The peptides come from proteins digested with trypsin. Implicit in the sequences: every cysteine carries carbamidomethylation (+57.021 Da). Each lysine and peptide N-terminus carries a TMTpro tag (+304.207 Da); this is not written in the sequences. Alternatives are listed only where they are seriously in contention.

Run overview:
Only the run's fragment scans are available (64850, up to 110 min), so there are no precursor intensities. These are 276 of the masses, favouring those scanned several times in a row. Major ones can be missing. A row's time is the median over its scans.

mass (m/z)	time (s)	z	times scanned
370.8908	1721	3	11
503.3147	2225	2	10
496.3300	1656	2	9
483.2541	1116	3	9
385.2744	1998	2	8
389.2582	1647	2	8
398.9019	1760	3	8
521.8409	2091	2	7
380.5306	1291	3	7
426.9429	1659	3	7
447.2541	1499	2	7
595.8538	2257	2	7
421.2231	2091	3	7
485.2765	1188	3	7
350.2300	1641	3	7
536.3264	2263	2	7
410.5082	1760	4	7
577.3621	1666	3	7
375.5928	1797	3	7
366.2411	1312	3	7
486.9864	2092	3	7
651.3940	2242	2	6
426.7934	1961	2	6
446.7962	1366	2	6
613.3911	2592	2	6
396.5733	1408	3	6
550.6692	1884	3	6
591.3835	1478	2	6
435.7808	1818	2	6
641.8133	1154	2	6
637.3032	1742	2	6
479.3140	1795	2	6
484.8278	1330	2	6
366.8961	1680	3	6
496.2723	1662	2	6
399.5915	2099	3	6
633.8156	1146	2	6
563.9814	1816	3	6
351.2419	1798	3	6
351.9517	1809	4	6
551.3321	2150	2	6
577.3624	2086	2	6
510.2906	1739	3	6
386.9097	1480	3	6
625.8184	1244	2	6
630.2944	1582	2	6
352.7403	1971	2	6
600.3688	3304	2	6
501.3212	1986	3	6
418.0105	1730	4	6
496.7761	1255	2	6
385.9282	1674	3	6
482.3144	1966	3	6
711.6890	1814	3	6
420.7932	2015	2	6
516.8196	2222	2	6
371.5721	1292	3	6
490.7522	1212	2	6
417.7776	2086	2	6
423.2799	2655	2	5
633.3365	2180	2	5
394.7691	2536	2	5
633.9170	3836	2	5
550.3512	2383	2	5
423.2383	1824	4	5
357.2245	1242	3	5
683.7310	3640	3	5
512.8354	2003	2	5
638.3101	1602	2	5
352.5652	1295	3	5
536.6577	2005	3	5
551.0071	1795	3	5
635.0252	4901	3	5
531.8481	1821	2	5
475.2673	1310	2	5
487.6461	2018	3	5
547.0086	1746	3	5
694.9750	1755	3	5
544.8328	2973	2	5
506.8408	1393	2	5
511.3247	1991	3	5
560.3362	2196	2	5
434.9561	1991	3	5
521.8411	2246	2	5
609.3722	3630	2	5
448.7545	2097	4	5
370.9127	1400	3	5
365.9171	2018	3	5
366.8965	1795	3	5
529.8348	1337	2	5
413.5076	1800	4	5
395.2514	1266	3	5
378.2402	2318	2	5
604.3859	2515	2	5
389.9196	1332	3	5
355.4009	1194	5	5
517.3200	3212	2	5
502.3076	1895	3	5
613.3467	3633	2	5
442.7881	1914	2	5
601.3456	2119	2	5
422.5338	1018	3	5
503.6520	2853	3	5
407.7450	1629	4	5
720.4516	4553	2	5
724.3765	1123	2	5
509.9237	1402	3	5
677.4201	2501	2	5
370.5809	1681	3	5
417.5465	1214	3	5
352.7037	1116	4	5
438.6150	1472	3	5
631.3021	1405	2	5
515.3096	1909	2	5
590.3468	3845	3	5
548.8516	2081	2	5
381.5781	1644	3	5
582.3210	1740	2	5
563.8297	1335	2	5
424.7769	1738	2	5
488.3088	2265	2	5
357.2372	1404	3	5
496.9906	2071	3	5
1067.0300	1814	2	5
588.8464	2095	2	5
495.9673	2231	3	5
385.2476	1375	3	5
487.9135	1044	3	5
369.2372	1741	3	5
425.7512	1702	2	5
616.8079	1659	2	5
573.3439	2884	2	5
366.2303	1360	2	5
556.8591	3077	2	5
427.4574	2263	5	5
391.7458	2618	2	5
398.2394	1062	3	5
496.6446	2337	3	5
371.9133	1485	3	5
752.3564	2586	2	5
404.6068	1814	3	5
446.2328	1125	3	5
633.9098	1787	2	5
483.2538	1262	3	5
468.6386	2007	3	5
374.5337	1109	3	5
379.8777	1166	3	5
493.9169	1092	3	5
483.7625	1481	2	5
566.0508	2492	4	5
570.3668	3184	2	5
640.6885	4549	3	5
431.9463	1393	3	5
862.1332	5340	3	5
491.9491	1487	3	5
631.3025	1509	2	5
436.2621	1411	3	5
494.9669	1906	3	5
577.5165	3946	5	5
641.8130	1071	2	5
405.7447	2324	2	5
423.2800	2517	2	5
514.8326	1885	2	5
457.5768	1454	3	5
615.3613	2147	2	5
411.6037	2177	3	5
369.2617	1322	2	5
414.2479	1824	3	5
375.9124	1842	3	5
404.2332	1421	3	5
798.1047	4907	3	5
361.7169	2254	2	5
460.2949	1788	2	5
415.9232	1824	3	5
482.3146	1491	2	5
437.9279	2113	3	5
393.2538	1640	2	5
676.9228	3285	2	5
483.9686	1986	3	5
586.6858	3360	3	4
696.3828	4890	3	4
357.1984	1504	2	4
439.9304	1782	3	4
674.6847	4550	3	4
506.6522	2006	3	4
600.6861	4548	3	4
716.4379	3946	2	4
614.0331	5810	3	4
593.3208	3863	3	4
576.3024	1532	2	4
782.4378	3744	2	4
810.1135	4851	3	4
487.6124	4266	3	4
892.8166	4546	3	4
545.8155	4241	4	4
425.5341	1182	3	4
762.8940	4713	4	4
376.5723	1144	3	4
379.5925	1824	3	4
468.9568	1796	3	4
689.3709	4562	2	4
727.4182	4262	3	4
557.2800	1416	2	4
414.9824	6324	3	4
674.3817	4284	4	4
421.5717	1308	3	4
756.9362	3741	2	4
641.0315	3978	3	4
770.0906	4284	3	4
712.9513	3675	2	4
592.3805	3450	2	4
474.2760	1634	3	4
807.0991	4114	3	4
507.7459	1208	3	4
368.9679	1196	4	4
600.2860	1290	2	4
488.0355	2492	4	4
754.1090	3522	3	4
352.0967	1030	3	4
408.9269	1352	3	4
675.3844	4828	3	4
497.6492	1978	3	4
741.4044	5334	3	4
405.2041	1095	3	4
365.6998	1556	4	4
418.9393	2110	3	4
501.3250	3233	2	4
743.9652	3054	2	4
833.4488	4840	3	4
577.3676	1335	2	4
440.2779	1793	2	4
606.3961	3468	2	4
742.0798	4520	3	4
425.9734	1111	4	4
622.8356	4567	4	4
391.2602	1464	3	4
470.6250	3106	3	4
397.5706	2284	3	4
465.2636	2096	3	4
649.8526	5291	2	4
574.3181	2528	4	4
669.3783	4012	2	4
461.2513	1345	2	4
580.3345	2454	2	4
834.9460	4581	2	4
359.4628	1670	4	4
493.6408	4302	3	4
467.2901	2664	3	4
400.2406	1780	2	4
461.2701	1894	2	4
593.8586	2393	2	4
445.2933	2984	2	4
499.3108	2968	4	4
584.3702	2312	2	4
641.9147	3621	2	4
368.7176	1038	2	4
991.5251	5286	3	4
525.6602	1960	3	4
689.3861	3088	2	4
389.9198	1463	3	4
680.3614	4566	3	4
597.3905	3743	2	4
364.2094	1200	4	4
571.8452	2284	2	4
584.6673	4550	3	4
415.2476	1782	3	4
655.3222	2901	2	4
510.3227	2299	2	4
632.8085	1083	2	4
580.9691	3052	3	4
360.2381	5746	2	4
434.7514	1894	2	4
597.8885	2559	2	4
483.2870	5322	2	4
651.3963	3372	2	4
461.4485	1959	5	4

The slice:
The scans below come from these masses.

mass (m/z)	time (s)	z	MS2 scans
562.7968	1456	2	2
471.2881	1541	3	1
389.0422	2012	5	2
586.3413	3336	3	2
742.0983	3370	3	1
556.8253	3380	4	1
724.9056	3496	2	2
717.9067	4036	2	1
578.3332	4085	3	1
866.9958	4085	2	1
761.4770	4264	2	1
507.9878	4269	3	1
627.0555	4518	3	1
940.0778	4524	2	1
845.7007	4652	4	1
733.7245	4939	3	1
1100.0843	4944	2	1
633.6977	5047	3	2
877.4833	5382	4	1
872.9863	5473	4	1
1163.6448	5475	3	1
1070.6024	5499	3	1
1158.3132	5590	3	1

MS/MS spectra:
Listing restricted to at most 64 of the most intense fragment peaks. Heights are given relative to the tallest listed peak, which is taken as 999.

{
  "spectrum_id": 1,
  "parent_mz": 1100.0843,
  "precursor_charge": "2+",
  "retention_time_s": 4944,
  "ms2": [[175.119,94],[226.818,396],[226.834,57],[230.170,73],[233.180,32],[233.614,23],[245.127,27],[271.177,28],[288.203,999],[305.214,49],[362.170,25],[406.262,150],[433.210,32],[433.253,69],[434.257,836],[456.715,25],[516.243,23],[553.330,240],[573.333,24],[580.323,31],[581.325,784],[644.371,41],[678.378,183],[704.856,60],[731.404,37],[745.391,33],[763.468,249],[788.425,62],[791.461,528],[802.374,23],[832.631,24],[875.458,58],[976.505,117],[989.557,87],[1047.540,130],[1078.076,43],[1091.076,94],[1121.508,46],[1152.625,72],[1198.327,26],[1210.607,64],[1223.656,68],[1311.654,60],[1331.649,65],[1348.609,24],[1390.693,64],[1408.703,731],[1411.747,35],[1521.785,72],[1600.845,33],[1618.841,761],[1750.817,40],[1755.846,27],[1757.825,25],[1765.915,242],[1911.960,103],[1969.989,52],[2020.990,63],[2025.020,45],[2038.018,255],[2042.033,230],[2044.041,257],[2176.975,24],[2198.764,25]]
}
Peak labels: y1 +R at 175.119, y2 +L at 288.203, y5 +GLD at 573.333, y6 +A at 644.371, y7 +S at 731.404, y8 +G at 788.425, y9 +S at 875.458, y10 +T at 976.505, y11 +A at 1047.540, y12 +Y at 1210.607, y13 +T at 1311.654, y14 +P at 1408.703, y14++ at 704.856, y15 +L at 1521.785, y16 +P at 1618.841, y17 +F at 1765.915, b1 +E at 434.257, b2 +F at 581.325, b3 +P at 678.378, b4 +L at 791.461, b6 +PT at 989.557, b7 +Y at 1152.625, b8 +A at 1223.656, b10 +TS at 1411.747, b16 at 1911.960, y2-NH3 at 271.177, y14-H2O at 1390.693, y16-H2O at 1600.845, a1 at 406.262, a2 at 553.330, a4 at 763.468, parent-H2O++ at 1091.076, FP internal at 245.127, PTY internal at 362.170, PTYA internal at 433.210, tag ion at 305.214
Call: EFPLPTYATSGSAGLDLR
Reliability: very strong, 99%

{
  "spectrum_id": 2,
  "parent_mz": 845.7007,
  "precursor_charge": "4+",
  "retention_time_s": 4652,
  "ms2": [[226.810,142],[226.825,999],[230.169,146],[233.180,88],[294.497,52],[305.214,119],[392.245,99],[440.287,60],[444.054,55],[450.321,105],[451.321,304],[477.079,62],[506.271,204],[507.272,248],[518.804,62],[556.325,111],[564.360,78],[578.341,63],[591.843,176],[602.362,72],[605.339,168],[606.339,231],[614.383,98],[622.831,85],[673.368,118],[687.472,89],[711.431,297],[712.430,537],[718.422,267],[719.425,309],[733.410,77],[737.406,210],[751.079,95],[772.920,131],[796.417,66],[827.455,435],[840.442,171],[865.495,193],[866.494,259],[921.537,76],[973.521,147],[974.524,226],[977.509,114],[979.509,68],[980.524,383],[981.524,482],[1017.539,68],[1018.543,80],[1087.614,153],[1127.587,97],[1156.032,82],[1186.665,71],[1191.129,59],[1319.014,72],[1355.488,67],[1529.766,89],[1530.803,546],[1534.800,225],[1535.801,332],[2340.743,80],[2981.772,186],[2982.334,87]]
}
Peak labels: y1 +K at 451.321, y4 +MEE at 840.442, y5 +H at 977.509, y8++ +PGL at 622.831, b4 at 687.472, b8++ at 556.325, b9++ +A at 591.843, b10++ +Y at 673.368, b11++ +Q at 737.406, b12++ +A at 772.920, b7-H2O++ at 518.804, tag ion at 305.214
Call: IVGIHTEGAYQAIYVDTPGLHMEEK
Reliability: strong, 90%

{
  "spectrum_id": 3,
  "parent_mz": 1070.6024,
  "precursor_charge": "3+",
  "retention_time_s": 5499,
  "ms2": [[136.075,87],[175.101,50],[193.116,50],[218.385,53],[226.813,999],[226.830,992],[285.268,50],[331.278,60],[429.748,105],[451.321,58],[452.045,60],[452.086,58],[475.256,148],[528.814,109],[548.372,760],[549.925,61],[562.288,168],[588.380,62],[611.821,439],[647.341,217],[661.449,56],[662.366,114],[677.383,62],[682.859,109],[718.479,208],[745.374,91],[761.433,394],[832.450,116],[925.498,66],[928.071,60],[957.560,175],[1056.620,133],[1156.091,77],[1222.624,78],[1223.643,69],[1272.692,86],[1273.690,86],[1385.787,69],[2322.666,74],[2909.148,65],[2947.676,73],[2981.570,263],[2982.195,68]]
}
Peak labels: y1 +K at 451.321, y2 +P at 548.372, y3 +L at 661.449, y4 +G at 718.479, b3 +ELD at 662.366, b4 +V at 761.433, b6 +PV at 957.560, b7 +V at 1056.620, b9 +TD at 1272.692, b10 +L at 1385.787, y13-NH3++ at 832.450, immonium Y at 136.075, b9 13C at 1273.690
Call: ELDVPVVTDLGSGSLVDLSQYGLPK
Reliability: strong, 90%

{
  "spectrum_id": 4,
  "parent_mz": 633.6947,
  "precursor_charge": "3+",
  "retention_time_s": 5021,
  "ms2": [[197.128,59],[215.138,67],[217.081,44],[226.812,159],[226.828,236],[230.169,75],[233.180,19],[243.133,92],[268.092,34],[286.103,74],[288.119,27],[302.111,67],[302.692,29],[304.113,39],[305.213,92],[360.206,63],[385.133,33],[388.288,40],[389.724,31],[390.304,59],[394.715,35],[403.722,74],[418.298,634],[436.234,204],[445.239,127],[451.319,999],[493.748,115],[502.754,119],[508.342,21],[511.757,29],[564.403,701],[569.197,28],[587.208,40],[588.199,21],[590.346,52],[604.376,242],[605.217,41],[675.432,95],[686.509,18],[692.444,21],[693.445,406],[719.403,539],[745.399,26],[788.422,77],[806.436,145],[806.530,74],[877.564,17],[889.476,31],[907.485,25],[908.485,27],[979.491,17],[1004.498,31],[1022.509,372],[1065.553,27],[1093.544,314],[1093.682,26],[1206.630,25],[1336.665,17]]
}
Peak labels: y1 +K at 451.319, y2 +L at 564.403, y3 +E at 693.445, y4 +L at 806.530, y5 +A at 877.564, b1 +I at 418.298, b2 +W at 604.376, b3 +D at 719.403, b4 +S at 806.436, b5 +T at 907.485, b6 +D at 1022.509, b7 +A at 1093.544, b8 +L at 1206.630, y3-H2O at 675.432, b4-H2O at 788.422, b5-H2O at 889.476, b6-H2O at 1004.498, a1 at 390.304, a7 at 1065.553, LE-CO internal at 215.138, TD internal at 217.081, LE internal at 243.133, DST-H2O internal at 286.103, TDA internal at 288.119, WD internal at 302.111, DST internal at 304.113, tag ion at 305.213, b5 13C at 908.485
Call: IWDSTDALELK
Reliability: very strong, 99%

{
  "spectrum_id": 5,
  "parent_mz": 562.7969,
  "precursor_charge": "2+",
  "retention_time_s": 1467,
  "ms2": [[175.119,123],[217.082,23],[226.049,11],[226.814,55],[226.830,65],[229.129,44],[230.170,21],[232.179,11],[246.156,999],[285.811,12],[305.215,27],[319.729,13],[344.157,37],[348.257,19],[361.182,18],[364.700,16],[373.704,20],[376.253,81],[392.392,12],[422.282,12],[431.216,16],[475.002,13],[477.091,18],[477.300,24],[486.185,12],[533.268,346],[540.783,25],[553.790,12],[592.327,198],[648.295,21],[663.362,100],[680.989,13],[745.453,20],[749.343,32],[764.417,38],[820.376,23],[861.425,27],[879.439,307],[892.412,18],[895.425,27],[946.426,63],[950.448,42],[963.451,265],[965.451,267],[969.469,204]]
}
Peak labels: y1 +R at 175.119, y2 +A at 246.156, y3 +D at 361.182, y5 +AT at 533.268, y6 +D at 648.295, y7 +T at 749.343, b1 +A at 376.253, b2 +T at 477.300, b3 +D at 592.327, b4 +A at 663.362, b5 +T at 764.417, b6 +D at 879.439, y2-NH3 at 229.129, y3-NH3 at 344.157, b6-H2O at 861.425, a1 at 348.257, parent-H2O++ at 553.790, TD internal at 217.082, tag ion at 305.215
Call: ATDATDAR
Reliability: very strong, 99%

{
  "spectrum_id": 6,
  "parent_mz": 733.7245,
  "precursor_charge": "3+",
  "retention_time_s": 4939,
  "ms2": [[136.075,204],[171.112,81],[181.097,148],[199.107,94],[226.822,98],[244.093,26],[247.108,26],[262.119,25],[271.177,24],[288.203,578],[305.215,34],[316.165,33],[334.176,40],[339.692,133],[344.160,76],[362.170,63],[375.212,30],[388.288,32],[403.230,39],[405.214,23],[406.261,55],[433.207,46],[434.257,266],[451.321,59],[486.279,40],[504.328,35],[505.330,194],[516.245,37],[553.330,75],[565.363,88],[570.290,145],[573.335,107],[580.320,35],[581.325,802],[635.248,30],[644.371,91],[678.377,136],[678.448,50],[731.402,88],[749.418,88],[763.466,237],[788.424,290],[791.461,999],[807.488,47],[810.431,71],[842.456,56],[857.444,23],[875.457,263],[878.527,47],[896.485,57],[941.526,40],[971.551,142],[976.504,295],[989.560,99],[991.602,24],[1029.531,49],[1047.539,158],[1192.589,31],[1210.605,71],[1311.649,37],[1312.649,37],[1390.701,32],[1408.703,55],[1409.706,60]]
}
The same neutral mass as scan 1, at another charge and at about the same time. Recurring here: scan 1's y7, y8, y9, y10, y11, y12, y13 and y14.
Peak labels: y2 +LR at 288.203, y3 +D at 403.230, y5 +GL at 573.335, y6 +A at 644.371, y7 +S at 731.402, y8 +G at 788.424, y9 +S at 875.457, y10 +T at 976.504, y11 +A at 1047.539, y12 +Y at 1210.605, y13 +T at 1311.649, y14 +P at 1408.703, b1 +E at 434.257, b2 +F at 581.325, b3 +P at 678.377, b4 +L at 791.461, b6 +PT at 989.560, y2-NH3 at 271.177, y9-H2O at 857.444, y11-H2O at 1029.531, y12-H2O at 1192.589, y14-H2O at 1390.701, b6-H2O at 971.551, a1 at 406.261, a2 at 553.330, a4 at 763.466, GL internal at 171.112, PT-H2O internal at 181.097, PT internal at 199.107, PTY-H2O internal at 344.160, PTY internal at 362.170, PTYA internal at 433.207, immonium Y at 136.075, tag ion at 305.215, y13 13C at 1312.649, y14 13C at 1409.706
Call: EFPLPTYATSGSAGLDLR
Reliability: very strong, 99%
Likely interfering peptide: TVPM(ox)FNEALAELNK (3+, m/z 734.41): y1 at 451.321, b2 at 505.330, y2 at 565.363, y3 at 678.448, b4 at 749.418, y4 at 807.488, y5 at 878.527, b5 at 896.485

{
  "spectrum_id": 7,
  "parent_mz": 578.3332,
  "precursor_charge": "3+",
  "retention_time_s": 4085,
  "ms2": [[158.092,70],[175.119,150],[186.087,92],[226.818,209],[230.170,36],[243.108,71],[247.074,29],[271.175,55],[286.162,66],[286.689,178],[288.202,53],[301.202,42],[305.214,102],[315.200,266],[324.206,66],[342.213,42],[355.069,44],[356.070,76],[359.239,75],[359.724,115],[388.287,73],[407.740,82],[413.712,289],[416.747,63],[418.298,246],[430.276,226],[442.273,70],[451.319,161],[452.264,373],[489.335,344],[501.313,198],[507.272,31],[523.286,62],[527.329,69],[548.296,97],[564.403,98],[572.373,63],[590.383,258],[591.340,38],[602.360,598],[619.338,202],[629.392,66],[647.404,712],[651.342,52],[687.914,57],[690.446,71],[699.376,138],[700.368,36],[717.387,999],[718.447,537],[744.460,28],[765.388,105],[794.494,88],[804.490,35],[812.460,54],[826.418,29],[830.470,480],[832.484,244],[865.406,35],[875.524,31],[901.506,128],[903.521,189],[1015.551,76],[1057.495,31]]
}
Peak labels: y1 +R at 175.119, y2 +I at 288.202, y3 +A at 359.239, y4 +A at 430.276, y5 +A at 501.313, y6 +T at 602.360, y7 +D at 717.387, y8 +L at 830.470, y9 +A at 901.506, y10 +N at 1015.551, b1 +L at 418.298, b2 +A at 489.335, b3 +T at 590.383, b4 +G at 647.404, b5 +A at 718.447, b6 +N at 832.484, b7 +A at 903.521, y1-NH3 at 158.092, y2-NH3 at 271.175, y3-NH3 at 342.213, y7-H2O at 699.376, y8-H2O at 812.460, b3-H2O at 572.373, b4-H2O at 629.392, a5 at 690.446, a6 at 804.490, a7 at 875.524, AN internal at 186.087, GAN internal at 243.108, tag ion at 305.214
Call: LATGANALDTAAAIR
Reliability: very strong, 99%
Likely interfering peptide: ADGAMDAGNMLKPALAR (4+, m/z 578.32): y5 at 527.329, b3 at 548.296, b4 at 619.338, b6 at 865.406

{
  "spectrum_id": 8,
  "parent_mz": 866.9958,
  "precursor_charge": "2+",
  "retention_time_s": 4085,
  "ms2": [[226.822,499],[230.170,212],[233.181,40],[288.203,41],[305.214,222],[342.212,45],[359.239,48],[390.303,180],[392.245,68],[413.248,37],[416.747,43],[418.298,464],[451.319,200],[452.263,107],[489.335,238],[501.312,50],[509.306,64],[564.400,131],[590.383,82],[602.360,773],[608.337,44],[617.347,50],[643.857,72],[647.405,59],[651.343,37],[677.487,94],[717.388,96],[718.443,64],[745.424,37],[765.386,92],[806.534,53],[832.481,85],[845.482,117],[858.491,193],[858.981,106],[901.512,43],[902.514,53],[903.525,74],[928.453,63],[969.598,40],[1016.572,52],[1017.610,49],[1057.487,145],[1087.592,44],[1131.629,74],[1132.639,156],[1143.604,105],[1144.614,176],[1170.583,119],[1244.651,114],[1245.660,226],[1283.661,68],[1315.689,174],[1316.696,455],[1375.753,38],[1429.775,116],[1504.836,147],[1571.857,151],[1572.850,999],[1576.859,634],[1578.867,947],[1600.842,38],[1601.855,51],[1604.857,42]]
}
Same neutral mass as scan 7, at another charge and at about the same time. Recurring here: that scan's b6, b7, y2, y3, y5, y6, y7 and y9.
Peak labels: y2 +IR at 288.203, y3 +A at 359.239, y5 +AA at 501.312, y6 +T at 602.360, y7 +D at 717.388, y9 +AL at 901.512, y12 +GAN at 1143.604, y13 +T at 1244.651, y14 +A at 1315.689, b1 +L at 418.298, b2 +A at 489.335, b3 +T at 590.383, b4 +G at 647.405, b5 +A at 718.443, b6 +N at 832.481, b7 +A at 903.525, b9 +LD at 1131.629, y3-NH3 at 342.212, y4-NH3 at 413.248, a1 at 390.303, parent-NH3++ at 858.491, tag ion at 305.214
Call: LATGANALDTAAAIR
Reliability: very strong, 99%

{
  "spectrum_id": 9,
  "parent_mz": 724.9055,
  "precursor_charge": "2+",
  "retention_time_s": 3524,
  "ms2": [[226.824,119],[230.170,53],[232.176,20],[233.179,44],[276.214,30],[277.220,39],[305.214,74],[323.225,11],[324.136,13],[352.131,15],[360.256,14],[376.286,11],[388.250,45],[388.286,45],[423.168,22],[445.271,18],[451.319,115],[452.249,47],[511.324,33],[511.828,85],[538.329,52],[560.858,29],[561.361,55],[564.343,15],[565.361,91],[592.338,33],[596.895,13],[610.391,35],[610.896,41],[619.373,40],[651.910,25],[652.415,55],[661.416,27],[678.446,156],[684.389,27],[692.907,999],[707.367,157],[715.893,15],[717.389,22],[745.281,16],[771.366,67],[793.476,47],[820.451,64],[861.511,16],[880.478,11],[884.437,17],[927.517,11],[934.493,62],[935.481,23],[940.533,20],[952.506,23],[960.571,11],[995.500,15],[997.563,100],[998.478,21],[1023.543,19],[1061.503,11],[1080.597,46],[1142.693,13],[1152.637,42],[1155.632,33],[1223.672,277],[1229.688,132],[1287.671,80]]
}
Peak labels: y1 +K at 451.319, y2 +N at 565.361, y3 +L at 678.446, y4 +D at 793.476, y5 +F at 940.533, y6 +G at 997.563, b1 +M(ox) at 452.249, b4 +GFD at 771.366, y3-NH3 at 661.416, b2-CH4SO at 445.271, b3-CH4SO at 592.338, b4-CH4SO at 707.367, b5-CH4SO at 820.451, b6-CH4SO at 934.493, parent-CH4SO++ at 692.907, tag ion at 305.214
Call: M(ox)GFDLNK
Reliability: very strong, 99%

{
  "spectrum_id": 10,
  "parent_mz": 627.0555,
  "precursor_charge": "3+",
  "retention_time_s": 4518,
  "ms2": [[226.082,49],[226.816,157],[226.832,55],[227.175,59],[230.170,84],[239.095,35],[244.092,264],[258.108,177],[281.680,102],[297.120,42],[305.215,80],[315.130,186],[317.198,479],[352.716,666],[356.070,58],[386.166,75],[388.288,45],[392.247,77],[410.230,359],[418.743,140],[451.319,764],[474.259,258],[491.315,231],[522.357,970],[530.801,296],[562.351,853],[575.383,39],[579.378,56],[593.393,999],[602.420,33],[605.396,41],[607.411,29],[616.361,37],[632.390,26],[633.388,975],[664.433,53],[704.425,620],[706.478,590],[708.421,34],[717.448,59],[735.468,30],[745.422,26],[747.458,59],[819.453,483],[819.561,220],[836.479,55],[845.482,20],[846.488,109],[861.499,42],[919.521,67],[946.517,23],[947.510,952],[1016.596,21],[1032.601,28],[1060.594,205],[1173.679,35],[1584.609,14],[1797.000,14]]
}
Peak labels: y1 +K at 451.319, y2 +A at 522.357, y3 +A at 593.393, y4 +I at 706.478, y5 +I at 819.561, b1 +S at 392.247, b2 +V at 491.315, b3 +A at 562.351, b4 +A at 633.388, b5 +A at 704.425, b6 +D at 819.453, b7 +Q at 947.510, b8 +I at 1060.594, b9 +I at 1173.679, y3-H2O at 575.383, a4 at 605.396, a7 at 919.521, a8 at 1032.601, II internal at 227.175, DQ internal at 244.092, AAD internal at 258.108, ADQ internal at 315.130, AADQ internal at 386.166, tag ion at 305.215
Call: SVAAADQIIIAAK
Reliability: very strong, 99%

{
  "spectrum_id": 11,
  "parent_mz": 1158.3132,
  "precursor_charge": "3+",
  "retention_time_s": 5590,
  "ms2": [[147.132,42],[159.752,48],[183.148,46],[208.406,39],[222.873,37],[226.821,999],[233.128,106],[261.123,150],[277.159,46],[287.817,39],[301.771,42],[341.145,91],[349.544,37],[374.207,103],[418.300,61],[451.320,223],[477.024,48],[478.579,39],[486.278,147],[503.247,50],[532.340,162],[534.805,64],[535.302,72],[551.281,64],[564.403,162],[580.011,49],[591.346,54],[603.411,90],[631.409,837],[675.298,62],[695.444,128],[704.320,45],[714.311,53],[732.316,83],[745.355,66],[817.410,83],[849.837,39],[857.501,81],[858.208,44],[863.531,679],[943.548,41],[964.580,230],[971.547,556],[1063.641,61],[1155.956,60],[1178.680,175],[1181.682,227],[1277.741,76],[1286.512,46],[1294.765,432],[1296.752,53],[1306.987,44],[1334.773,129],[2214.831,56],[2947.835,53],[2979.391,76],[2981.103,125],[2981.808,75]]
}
Peak labels: y1 +K at 451.320, y2 +L at 564.403, y3 +M at 695.444, y5 +PA at 863.531, y6 +T at 964.580, y7 +V at 1063.641, y8 +D at 1178.680, y9 +V at 1277.741, y10 +G at 1334.773, b1 +L at 418.300, b2 +N at 532.340, b3 +V at 631.409, b5 +PE at 857.501, b6 +N at 971.547, b8 +PI at 1181.682, b9 +I at 1294.765, a3 at 603.411, a6 at 943.548, PY-CO internal at 233.128, PY internal at 261.123, PEN internal at 341.145, IPY internal at 374.207, PYIE internal at 503.247, PENPI internal at 551.281, PYIEGD internal at 675.298
Call: LNVPENPIIPYIEGDGIGVDVTPAMLK
Reliability: very strong, 99%

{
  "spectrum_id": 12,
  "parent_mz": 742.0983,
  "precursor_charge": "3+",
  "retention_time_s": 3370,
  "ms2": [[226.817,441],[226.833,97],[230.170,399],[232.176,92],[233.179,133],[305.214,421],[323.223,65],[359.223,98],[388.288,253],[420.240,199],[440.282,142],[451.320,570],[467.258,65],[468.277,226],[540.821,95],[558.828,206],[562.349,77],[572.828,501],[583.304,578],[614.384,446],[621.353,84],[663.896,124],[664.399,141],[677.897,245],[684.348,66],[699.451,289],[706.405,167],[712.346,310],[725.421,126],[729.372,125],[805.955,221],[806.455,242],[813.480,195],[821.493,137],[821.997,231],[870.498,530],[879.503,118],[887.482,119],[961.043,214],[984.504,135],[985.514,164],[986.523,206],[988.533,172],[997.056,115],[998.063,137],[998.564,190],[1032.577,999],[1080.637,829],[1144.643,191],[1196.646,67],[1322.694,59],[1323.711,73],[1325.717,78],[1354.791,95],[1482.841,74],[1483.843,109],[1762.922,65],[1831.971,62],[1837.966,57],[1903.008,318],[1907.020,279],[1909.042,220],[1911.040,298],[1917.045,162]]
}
Peak labels: y1 +K at 451.320, y2 +Y at 614.384, y4 +AQ at 813.480, y5 +G at 870.498, y7 +PL at 1080.637, y7++ at 540.821, y9++ +EK at 821.493, b1 +Y at 468.277, b2 +D at 583.304, b3 +E at 712.346, b4 +K at 1144.643, b4++ at 572.828, b5++ +P at 621.353, b6 +L at 1354.791, b6++ at 677.897, b7++ +G at 706.405, b8 +A at 1482.841, b9++ +Q at 805.955, b10++ +Y at 887.482, y3-NH3 at 725.421, a1 at 440.282, a3 at 684.348, PLGAQ internal at 467.258, EK internal at 562.349, tag ion at 305.214, b9++ 13C at 806.455, y9++ 13C at 821.997, b8 13C at 1483.843
Call: YDEKPLGAQYK
Reliability: very strong, 99%

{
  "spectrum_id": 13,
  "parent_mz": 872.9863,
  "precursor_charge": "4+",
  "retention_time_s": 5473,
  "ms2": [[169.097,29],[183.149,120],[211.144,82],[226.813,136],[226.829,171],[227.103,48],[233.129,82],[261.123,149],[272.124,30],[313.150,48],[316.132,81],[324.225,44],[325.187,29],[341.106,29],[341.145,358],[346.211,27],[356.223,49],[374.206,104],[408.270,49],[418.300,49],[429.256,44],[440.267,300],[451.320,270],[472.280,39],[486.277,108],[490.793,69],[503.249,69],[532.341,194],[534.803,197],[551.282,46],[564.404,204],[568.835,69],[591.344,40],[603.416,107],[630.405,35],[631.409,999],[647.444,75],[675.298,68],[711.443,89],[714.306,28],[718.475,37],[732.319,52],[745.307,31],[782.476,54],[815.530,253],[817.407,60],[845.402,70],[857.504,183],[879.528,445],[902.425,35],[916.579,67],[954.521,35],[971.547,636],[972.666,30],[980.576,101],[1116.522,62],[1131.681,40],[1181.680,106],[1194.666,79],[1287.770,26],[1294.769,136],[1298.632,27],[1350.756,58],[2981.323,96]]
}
Compared with scan 11, this peptide measures about 16.00 Da heavier. Recurring here: that scan's b2, b3, b5, b6, b8, b9, y1 and y2. Moved by the same mass: scan 11's y3 to 711.443, y5 to 879.528, y6 to 980.576, y8 to 1194.666, y10 to 1350.756.
Peak labels: y1 +K at 451.320, y2 +L at 564.404, y3 +M(ox) at 711.443, y3++ at 356.223, y4 +A at 782.476, y5 +P at 879.528, y5++ at 440.267, y6 +T at 980.576, y6++ at 490.793, y8 +DV at 1194.666, y10 +GV at 1350.756, b1 +L at 418.300, b2 +N at 532.341, b3 +V at 631.409, b5 +PE at 857.504, b6 +N at 971.547, b8 +PI at 1181.680, b9 +I at 1294.769, y3-CH4SO at 647.444, y3-CH4SO++ at 324.225, y4-CH4SO at 718.475, y5-CH4SO at 815.530, y5-CH4SO++ at 408.270, y6-CH4SO at 916.579, b6-NH3 at 954.521, a3 at 603.416, PA internal at 169.097, PI-CO internal at 183.149, PI internal at 211.144, PE internal at 227.103, PY-CO internal at 233.129, PY internal at 261.123, GVD internal at 272.124, PAM(ox) internal at 316.132, NPI internal at 325.187, PEN internal at 341.145, IPY internal at 374.206, PYIE internal at 503.249, PENPI internal at 551.282, PYIEGD internal at 675.298
Call: LNVPENPIIPYIEGDGIGVDVTPAM(ox)LK
Reliability: very strong, 99%

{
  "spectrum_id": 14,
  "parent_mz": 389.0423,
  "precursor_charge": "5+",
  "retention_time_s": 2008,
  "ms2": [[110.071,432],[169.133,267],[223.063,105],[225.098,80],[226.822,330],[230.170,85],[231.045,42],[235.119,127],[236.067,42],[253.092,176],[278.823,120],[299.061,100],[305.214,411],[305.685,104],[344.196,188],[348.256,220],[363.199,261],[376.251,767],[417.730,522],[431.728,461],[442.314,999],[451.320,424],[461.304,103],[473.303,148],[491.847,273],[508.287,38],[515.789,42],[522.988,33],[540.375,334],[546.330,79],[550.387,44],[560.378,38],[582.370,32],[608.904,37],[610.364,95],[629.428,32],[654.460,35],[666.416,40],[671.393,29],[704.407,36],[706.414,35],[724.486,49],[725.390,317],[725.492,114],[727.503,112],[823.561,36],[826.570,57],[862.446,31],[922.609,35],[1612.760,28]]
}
Peak labels: y1 +K at 451.320, y2++ +K at 442.314, y3++ +V at 491.847, y4++ +P at 540.375, y5++ +H at 608.904, y6++ +D at 666.416, b1 +A at 376.251, b2 +P at 473.303, b3 +H at 610.364, b3++ at 305.685, b4 +D at 725.390, b4++ at 363.199, b5 +H at 862.446, b5++ at 431.728, a1 at 348.256, a3 at 582.370, HD-CO internal at 225.098, PH internal at 235.119, HD internal at 253.092, PVK internal at 629.428, immonium H at 110.071, tag ion at 305.214
Call: APHDHPVKK
Reliability: very strong, 99%

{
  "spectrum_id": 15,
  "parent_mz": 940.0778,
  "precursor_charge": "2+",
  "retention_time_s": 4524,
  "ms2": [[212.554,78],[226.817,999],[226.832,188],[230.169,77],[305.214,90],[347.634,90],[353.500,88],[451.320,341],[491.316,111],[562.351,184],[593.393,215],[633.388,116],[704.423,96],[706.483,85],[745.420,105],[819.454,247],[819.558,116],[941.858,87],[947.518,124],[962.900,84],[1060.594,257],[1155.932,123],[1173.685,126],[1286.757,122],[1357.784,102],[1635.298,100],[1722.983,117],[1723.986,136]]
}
Same neutral mass as scan 10, in a different charge state and at about the same time. Recurring here: scan 10's b6, b7, b8, b9, y1, y3, y4 and y5.
Peak labels: y1 +K at 451.320, y3 +AA at 593.393, y4 +I at 706.483, y5 +I at 819.558, b2 +SV at 491.316, b3 +A at 562.351, b4 +A at 633.388, b5 +A at 704.423, b6 +D at 819.454, b7 +Q at 947.518, b8 +I at 1060.594, b9 +I at 1173.685, b10 +I at 1286.757, b11 +A at 1357.784, tag ion at 305.214
Call: SVAAADQIIIAAK
Reliability: very strong, 99%

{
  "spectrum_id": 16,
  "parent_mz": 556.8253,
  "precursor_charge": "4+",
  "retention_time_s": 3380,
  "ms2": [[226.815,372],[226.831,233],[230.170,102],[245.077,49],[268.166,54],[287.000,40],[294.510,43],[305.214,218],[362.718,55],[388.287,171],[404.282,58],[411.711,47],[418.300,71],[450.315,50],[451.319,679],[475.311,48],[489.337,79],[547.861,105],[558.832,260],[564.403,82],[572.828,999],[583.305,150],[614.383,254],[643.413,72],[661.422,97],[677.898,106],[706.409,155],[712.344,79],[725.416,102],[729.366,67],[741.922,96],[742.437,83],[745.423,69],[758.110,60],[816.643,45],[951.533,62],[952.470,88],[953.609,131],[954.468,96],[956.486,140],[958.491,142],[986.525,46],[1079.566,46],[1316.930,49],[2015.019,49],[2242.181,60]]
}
Same neutral mass as scan 12, in a different charge state and at about the same time. The peaks in common include that scan's b2, b3, b4++, b6++, b7++, y1 and y2.
Peak labels: y1 +K at 451.319, y2 +Y at 614.383, y3 +Q at 742.437, b2 +YD at 583.305, b3 +E at 712.344, b4++ +K at 572.828, b6++ +PL at 677.898, b7++ +G at 706.409, b8++ +A at 741.922, y3-NH3 at 725.416, DE internal at 245.077, PLG internal at 268.166, tag ion at 305.214
Call: YDEKPLGAQYK
Reliability: very strong, 99%

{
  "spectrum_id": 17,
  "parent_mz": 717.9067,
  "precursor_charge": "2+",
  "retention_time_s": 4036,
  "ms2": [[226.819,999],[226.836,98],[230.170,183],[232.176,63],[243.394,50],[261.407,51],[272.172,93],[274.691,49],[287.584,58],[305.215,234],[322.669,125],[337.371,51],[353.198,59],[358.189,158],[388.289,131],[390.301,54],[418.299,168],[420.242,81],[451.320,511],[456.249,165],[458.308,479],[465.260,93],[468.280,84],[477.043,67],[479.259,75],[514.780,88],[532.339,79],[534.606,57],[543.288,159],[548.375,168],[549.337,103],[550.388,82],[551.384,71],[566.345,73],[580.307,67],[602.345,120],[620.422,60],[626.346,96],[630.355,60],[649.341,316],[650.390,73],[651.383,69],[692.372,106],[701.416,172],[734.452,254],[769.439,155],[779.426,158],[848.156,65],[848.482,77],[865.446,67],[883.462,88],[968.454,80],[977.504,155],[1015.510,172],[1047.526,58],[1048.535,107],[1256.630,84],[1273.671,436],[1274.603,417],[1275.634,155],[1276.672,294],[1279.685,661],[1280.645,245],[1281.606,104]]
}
Peak labels: y4 at 458.308, y6 +GD at 630.355, b2 +NL at 532.339, b3 +C at 692.372, b6 +LGD at 977.504, b7 +A at 1048.535, tag ion at 305.215
Call: NLCLGDAIVR
Reliability: moderate, 65%

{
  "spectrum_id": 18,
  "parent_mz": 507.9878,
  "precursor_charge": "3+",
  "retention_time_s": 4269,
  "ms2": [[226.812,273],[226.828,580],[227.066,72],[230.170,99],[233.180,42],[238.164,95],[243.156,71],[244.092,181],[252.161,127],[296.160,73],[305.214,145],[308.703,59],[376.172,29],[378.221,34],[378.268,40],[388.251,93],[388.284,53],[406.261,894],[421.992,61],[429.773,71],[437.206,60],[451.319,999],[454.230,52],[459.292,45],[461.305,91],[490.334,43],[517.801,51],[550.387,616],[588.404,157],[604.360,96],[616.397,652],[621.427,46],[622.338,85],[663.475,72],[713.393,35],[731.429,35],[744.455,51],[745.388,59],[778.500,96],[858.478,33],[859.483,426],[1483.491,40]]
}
Peak labels: y1 +K at 451.319, y2 +V at 550.387, y3 +L at 663.475, y4 +D at 778.500, b1 +T at 406.261, b3 +PI at 616.397, b4 +Q at 744.455, b5 +D at 859.483, a1 at 378.268, a3 at 588.404, QD internal at 244.092, PIQD internal at 454.230, tag ion at 305.214
Call: TPIQDLVK
Reliability: very strong, 99%

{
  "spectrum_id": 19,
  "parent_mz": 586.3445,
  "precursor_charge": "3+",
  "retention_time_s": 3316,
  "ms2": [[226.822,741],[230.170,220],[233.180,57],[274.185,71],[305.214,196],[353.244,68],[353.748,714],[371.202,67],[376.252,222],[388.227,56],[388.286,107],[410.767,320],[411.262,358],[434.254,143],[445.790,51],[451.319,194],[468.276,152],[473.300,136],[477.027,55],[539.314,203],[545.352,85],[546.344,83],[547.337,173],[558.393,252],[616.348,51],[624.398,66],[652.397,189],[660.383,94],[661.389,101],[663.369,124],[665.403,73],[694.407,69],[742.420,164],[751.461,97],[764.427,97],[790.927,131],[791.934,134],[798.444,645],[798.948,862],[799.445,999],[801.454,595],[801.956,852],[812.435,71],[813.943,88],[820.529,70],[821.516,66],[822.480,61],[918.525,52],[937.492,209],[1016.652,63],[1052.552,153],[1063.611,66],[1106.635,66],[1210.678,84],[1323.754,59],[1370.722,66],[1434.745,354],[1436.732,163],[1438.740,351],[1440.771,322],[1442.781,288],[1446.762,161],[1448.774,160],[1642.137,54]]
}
Peak labels: y2 +VR at 274.185, y3 +N at 388.227, y4 +K at 820.529, y4++ at 410.767, y5++ +D at 468.276, y6 +Q at 1063.611, y7 +F at 1210.678, y8 +L at 1323.754, b1 +E at 434.254, b2 +L at 547.337, b3 +F at 694.407, b5 +QD at 937.492, b7++ +KN at 742.420, y3-NH3 at 371.202, y5-NH3 at 918.525, tag ion at 305.214
Call: ELFQDKNVR
Reliability: strong, 90%

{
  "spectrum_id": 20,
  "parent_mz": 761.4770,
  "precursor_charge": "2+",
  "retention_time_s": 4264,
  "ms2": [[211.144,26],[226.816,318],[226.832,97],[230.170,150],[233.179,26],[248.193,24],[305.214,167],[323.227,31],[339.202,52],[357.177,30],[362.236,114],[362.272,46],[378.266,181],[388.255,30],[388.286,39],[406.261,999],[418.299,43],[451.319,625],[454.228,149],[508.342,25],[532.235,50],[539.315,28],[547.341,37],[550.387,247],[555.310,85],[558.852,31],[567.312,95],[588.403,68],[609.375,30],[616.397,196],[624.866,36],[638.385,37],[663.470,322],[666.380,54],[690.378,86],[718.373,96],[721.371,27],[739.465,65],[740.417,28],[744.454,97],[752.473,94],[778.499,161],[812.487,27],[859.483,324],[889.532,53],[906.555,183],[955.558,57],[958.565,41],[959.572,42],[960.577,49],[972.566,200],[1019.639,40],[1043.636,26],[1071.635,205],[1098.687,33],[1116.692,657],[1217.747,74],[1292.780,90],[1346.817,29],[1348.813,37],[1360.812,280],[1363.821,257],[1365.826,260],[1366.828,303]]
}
Same neutral mass as scan 18, at another charge and at about the same time. Shared peaks include scan 18's b1, b3, b4, b5, y1, y2, y3 and y4.
Peak labels: y1 +K at 451.319, y2 +V at 550.387, y3 +L at 663.470, y4 +D at 778.499, y5 +Q at 906.555, y6 +I at 1019.639, y7 +P at 1116.692, y7++ at 558.852, b1 +T at 406.261, b3 +PI at 616.397, b4 +Q at 744.454, b5 +D at 859.483, b6 +L at 972.566, b7 +V at 1071.635, y5-NH3 at 889.532, y7-H2O at 1098.687, a1 at 378.266, a3 at 588.403, a7 at 1043.636, parent-H2O++ at 752.473, PI internal at 211.144, PIQ internal at 339.202, IQD internal at 357.177, PIQD internal at 454.228, PIQDL internal at 567.312, PIQDLV internal at 666.380, tag ion at 305.214
Call: TPIQDLVK
Reliability: very strong, 99%

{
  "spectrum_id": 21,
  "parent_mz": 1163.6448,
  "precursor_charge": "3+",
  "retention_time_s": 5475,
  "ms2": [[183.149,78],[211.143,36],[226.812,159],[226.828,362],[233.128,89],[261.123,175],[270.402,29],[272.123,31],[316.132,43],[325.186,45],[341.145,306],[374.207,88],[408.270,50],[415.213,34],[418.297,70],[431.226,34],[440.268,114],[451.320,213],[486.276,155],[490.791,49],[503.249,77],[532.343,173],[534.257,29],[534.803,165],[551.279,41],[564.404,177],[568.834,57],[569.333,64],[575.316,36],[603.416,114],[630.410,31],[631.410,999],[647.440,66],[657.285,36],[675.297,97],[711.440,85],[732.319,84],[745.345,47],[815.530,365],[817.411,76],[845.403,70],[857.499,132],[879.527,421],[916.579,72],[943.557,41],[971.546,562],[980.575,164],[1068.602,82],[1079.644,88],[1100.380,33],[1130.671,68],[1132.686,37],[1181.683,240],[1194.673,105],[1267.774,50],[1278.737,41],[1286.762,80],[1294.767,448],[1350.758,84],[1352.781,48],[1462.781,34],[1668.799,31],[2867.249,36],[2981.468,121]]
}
The same neutral mass as scan 13, in a different charge state and at about the same time. Recurring here: that scan's y2, y3, y5, y5++, y6, y6++, y8 and y10.
Peak labels: y1 +K at 451.320, y2 +L at 564.404, y3 +M(ox) at 711.440, y5 +PA at 879.527, y5++ at 440.268, y6 +T at 980.575, y6++ at 490.791, y7 +V at 1079.644, y8 +D at 1194.673, y10 +GV at 1350.758, b1 +L at 418.297, b2 +N at 532.343, b3 +V at 631.410, b5 +PE at 857.499, b6 +N at 971.546, b7 +P at 1068.602, b8 +I at 1181.683, b9 +I at 1294.767, y3-CH4SO at 647.440, y5-CH4SO at 815.530, y5-CH4SO++ at 408.270, y6-CH4SO at 916.579, y8-CH4SO at 1130.671, y10-CH4SO at 1286.762, a3 at 603.416, a6 at 943.557, PI-CO internal at 183.149, PI internal at 211.143, PY-CO internal at 233.128, PY internal at 261.123, GVD internal at 272.123, PAM(ox) internal at 316.132, NPI internal at 325.186, PEN internal at 341.145, IPY internal at 374.207, PYIE internal at 503.249, PENPI internal at 551.279, PYIEGD internal at 675.297
Call: LNVPENPIIPYIEGDGIGVDVTPAM(ox)LK
Reliability: very strong, 99%

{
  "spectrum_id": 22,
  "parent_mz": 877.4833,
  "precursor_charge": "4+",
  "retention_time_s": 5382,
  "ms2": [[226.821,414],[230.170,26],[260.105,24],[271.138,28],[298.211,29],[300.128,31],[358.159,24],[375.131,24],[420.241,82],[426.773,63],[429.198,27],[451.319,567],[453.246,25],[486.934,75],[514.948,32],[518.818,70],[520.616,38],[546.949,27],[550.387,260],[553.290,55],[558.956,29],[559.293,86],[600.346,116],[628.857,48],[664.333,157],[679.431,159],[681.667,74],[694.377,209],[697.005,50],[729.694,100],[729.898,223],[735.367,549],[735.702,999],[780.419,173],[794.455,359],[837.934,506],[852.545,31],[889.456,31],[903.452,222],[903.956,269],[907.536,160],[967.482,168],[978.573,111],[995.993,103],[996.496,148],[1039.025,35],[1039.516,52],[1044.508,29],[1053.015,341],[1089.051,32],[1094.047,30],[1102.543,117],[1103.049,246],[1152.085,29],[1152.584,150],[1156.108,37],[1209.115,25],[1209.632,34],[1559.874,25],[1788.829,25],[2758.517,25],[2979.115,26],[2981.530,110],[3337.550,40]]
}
Peak labels: y1 +K at 451.319, y2 +V at 550.387, y3 +E at 679.431, y4 +D at 794.455, y5 +L at 907.536, y6 +A at 978.573, b1 +D at 420.241, b2 +K at 852.545, b2++ at 426.773, b4++ +PS at 518.818, b5++ +Y at 600.346, b6++ +G at 628.857, b7++ +M at 694.377, b8++ +A at 729.898, b9++ +T at 780.419, b10++ +D at 837.934, b11++ +M at 903.452, b12++ +Q at 967.482, b13++ +G at 995.993, b14++ +N at 1053.015, b15++ +V at 1102.543, b16++ +V at 1152.085, b14-NH3++ at 1044.508, b15-NH3++ at 1094.047, MQ internal at 260.105, GNV internal at 271.138, LLA internal at 298.211, QGN internal at 300.128, LDE internal at 358.159, DMQ internal at 375.131, ALDE internal at 429.198, b11++ 13C at 903.956, b13++ 13C at 996.496, b15++ 13C at 1103.049
Call: DKPSYGMATDMQGNVVLLALDEVK
Reliability: very strong, 99%

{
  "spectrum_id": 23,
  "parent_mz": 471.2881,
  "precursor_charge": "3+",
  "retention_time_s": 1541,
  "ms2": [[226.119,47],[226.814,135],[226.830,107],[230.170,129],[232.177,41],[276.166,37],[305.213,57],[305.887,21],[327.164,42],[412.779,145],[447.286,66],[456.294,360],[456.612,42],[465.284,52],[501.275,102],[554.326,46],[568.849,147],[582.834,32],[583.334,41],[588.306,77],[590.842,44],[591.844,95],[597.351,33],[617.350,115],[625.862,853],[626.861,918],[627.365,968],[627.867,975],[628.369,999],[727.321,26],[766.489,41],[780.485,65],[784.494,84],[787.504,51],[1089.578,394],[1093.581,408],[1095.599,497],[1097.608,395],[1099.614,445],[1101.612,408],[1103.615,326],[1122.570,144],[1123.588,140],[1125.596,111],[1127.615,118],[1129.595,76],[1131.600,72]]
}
Peak labels: y2 +TR at 276.166, y4 +PQ at 501.275, y5 +S at 588.306, b2++ +SK at 412.779, b3++ +S at 456.294, b5++ +PQ at 568.849, b3-H2O++ at 447.286, parent-H2O+++ at 465.284, tag ion at 305.213
Call: SKSPQTR
Reliability: strong, 85%

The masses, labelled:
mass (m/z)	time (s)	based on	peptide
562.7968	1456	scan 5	ATDATDAR
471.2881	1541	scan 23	SKSPQTR
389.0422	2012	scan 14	APHDHPVKK
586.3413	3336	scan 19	ELFQDKNVR
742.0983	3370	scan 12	YDEKPLGAQYK
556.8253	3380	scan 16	YDEKPLGAQYK
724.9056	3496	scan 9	M(ox)GFDLNK
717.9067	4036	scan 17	NLCLGDAIVR (uncertain)
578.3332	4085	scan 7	LATGANALDTAAAIR
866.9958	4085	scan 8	LATGANALDTAAAIR
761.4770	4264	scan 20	TPIQDLVK
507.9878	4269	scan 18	TPIQDLVK
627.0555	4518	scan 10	SVAAADQIIIAAK
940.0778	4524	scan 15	SVAAADQIIIAAK
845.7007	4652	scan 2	IVGIHTEGAYQAIYVDTPGLHMEEK
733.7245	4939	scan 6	EFPLPTYATSGSAGLDLR
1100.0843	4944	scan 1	EFPLPTYATSGSAGLDLR
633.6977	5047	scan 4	IWDSTDALELK
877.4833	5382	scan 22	DKPSYGMATDMQGNVVLLALDEVK
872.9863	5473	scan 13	LNVPENPIIPYIEGDGIGVDVTPAM(ox)LK
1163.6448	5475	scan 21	LNVPENPIIPYIEGDGIGVDVTPAM(ox)LK
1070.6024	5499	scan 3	ELDVPVVTDLGSGSLVDLSQYGLPK
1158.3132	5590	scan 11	LNVPENPIIPYIEGDGIGVDVTPAMLK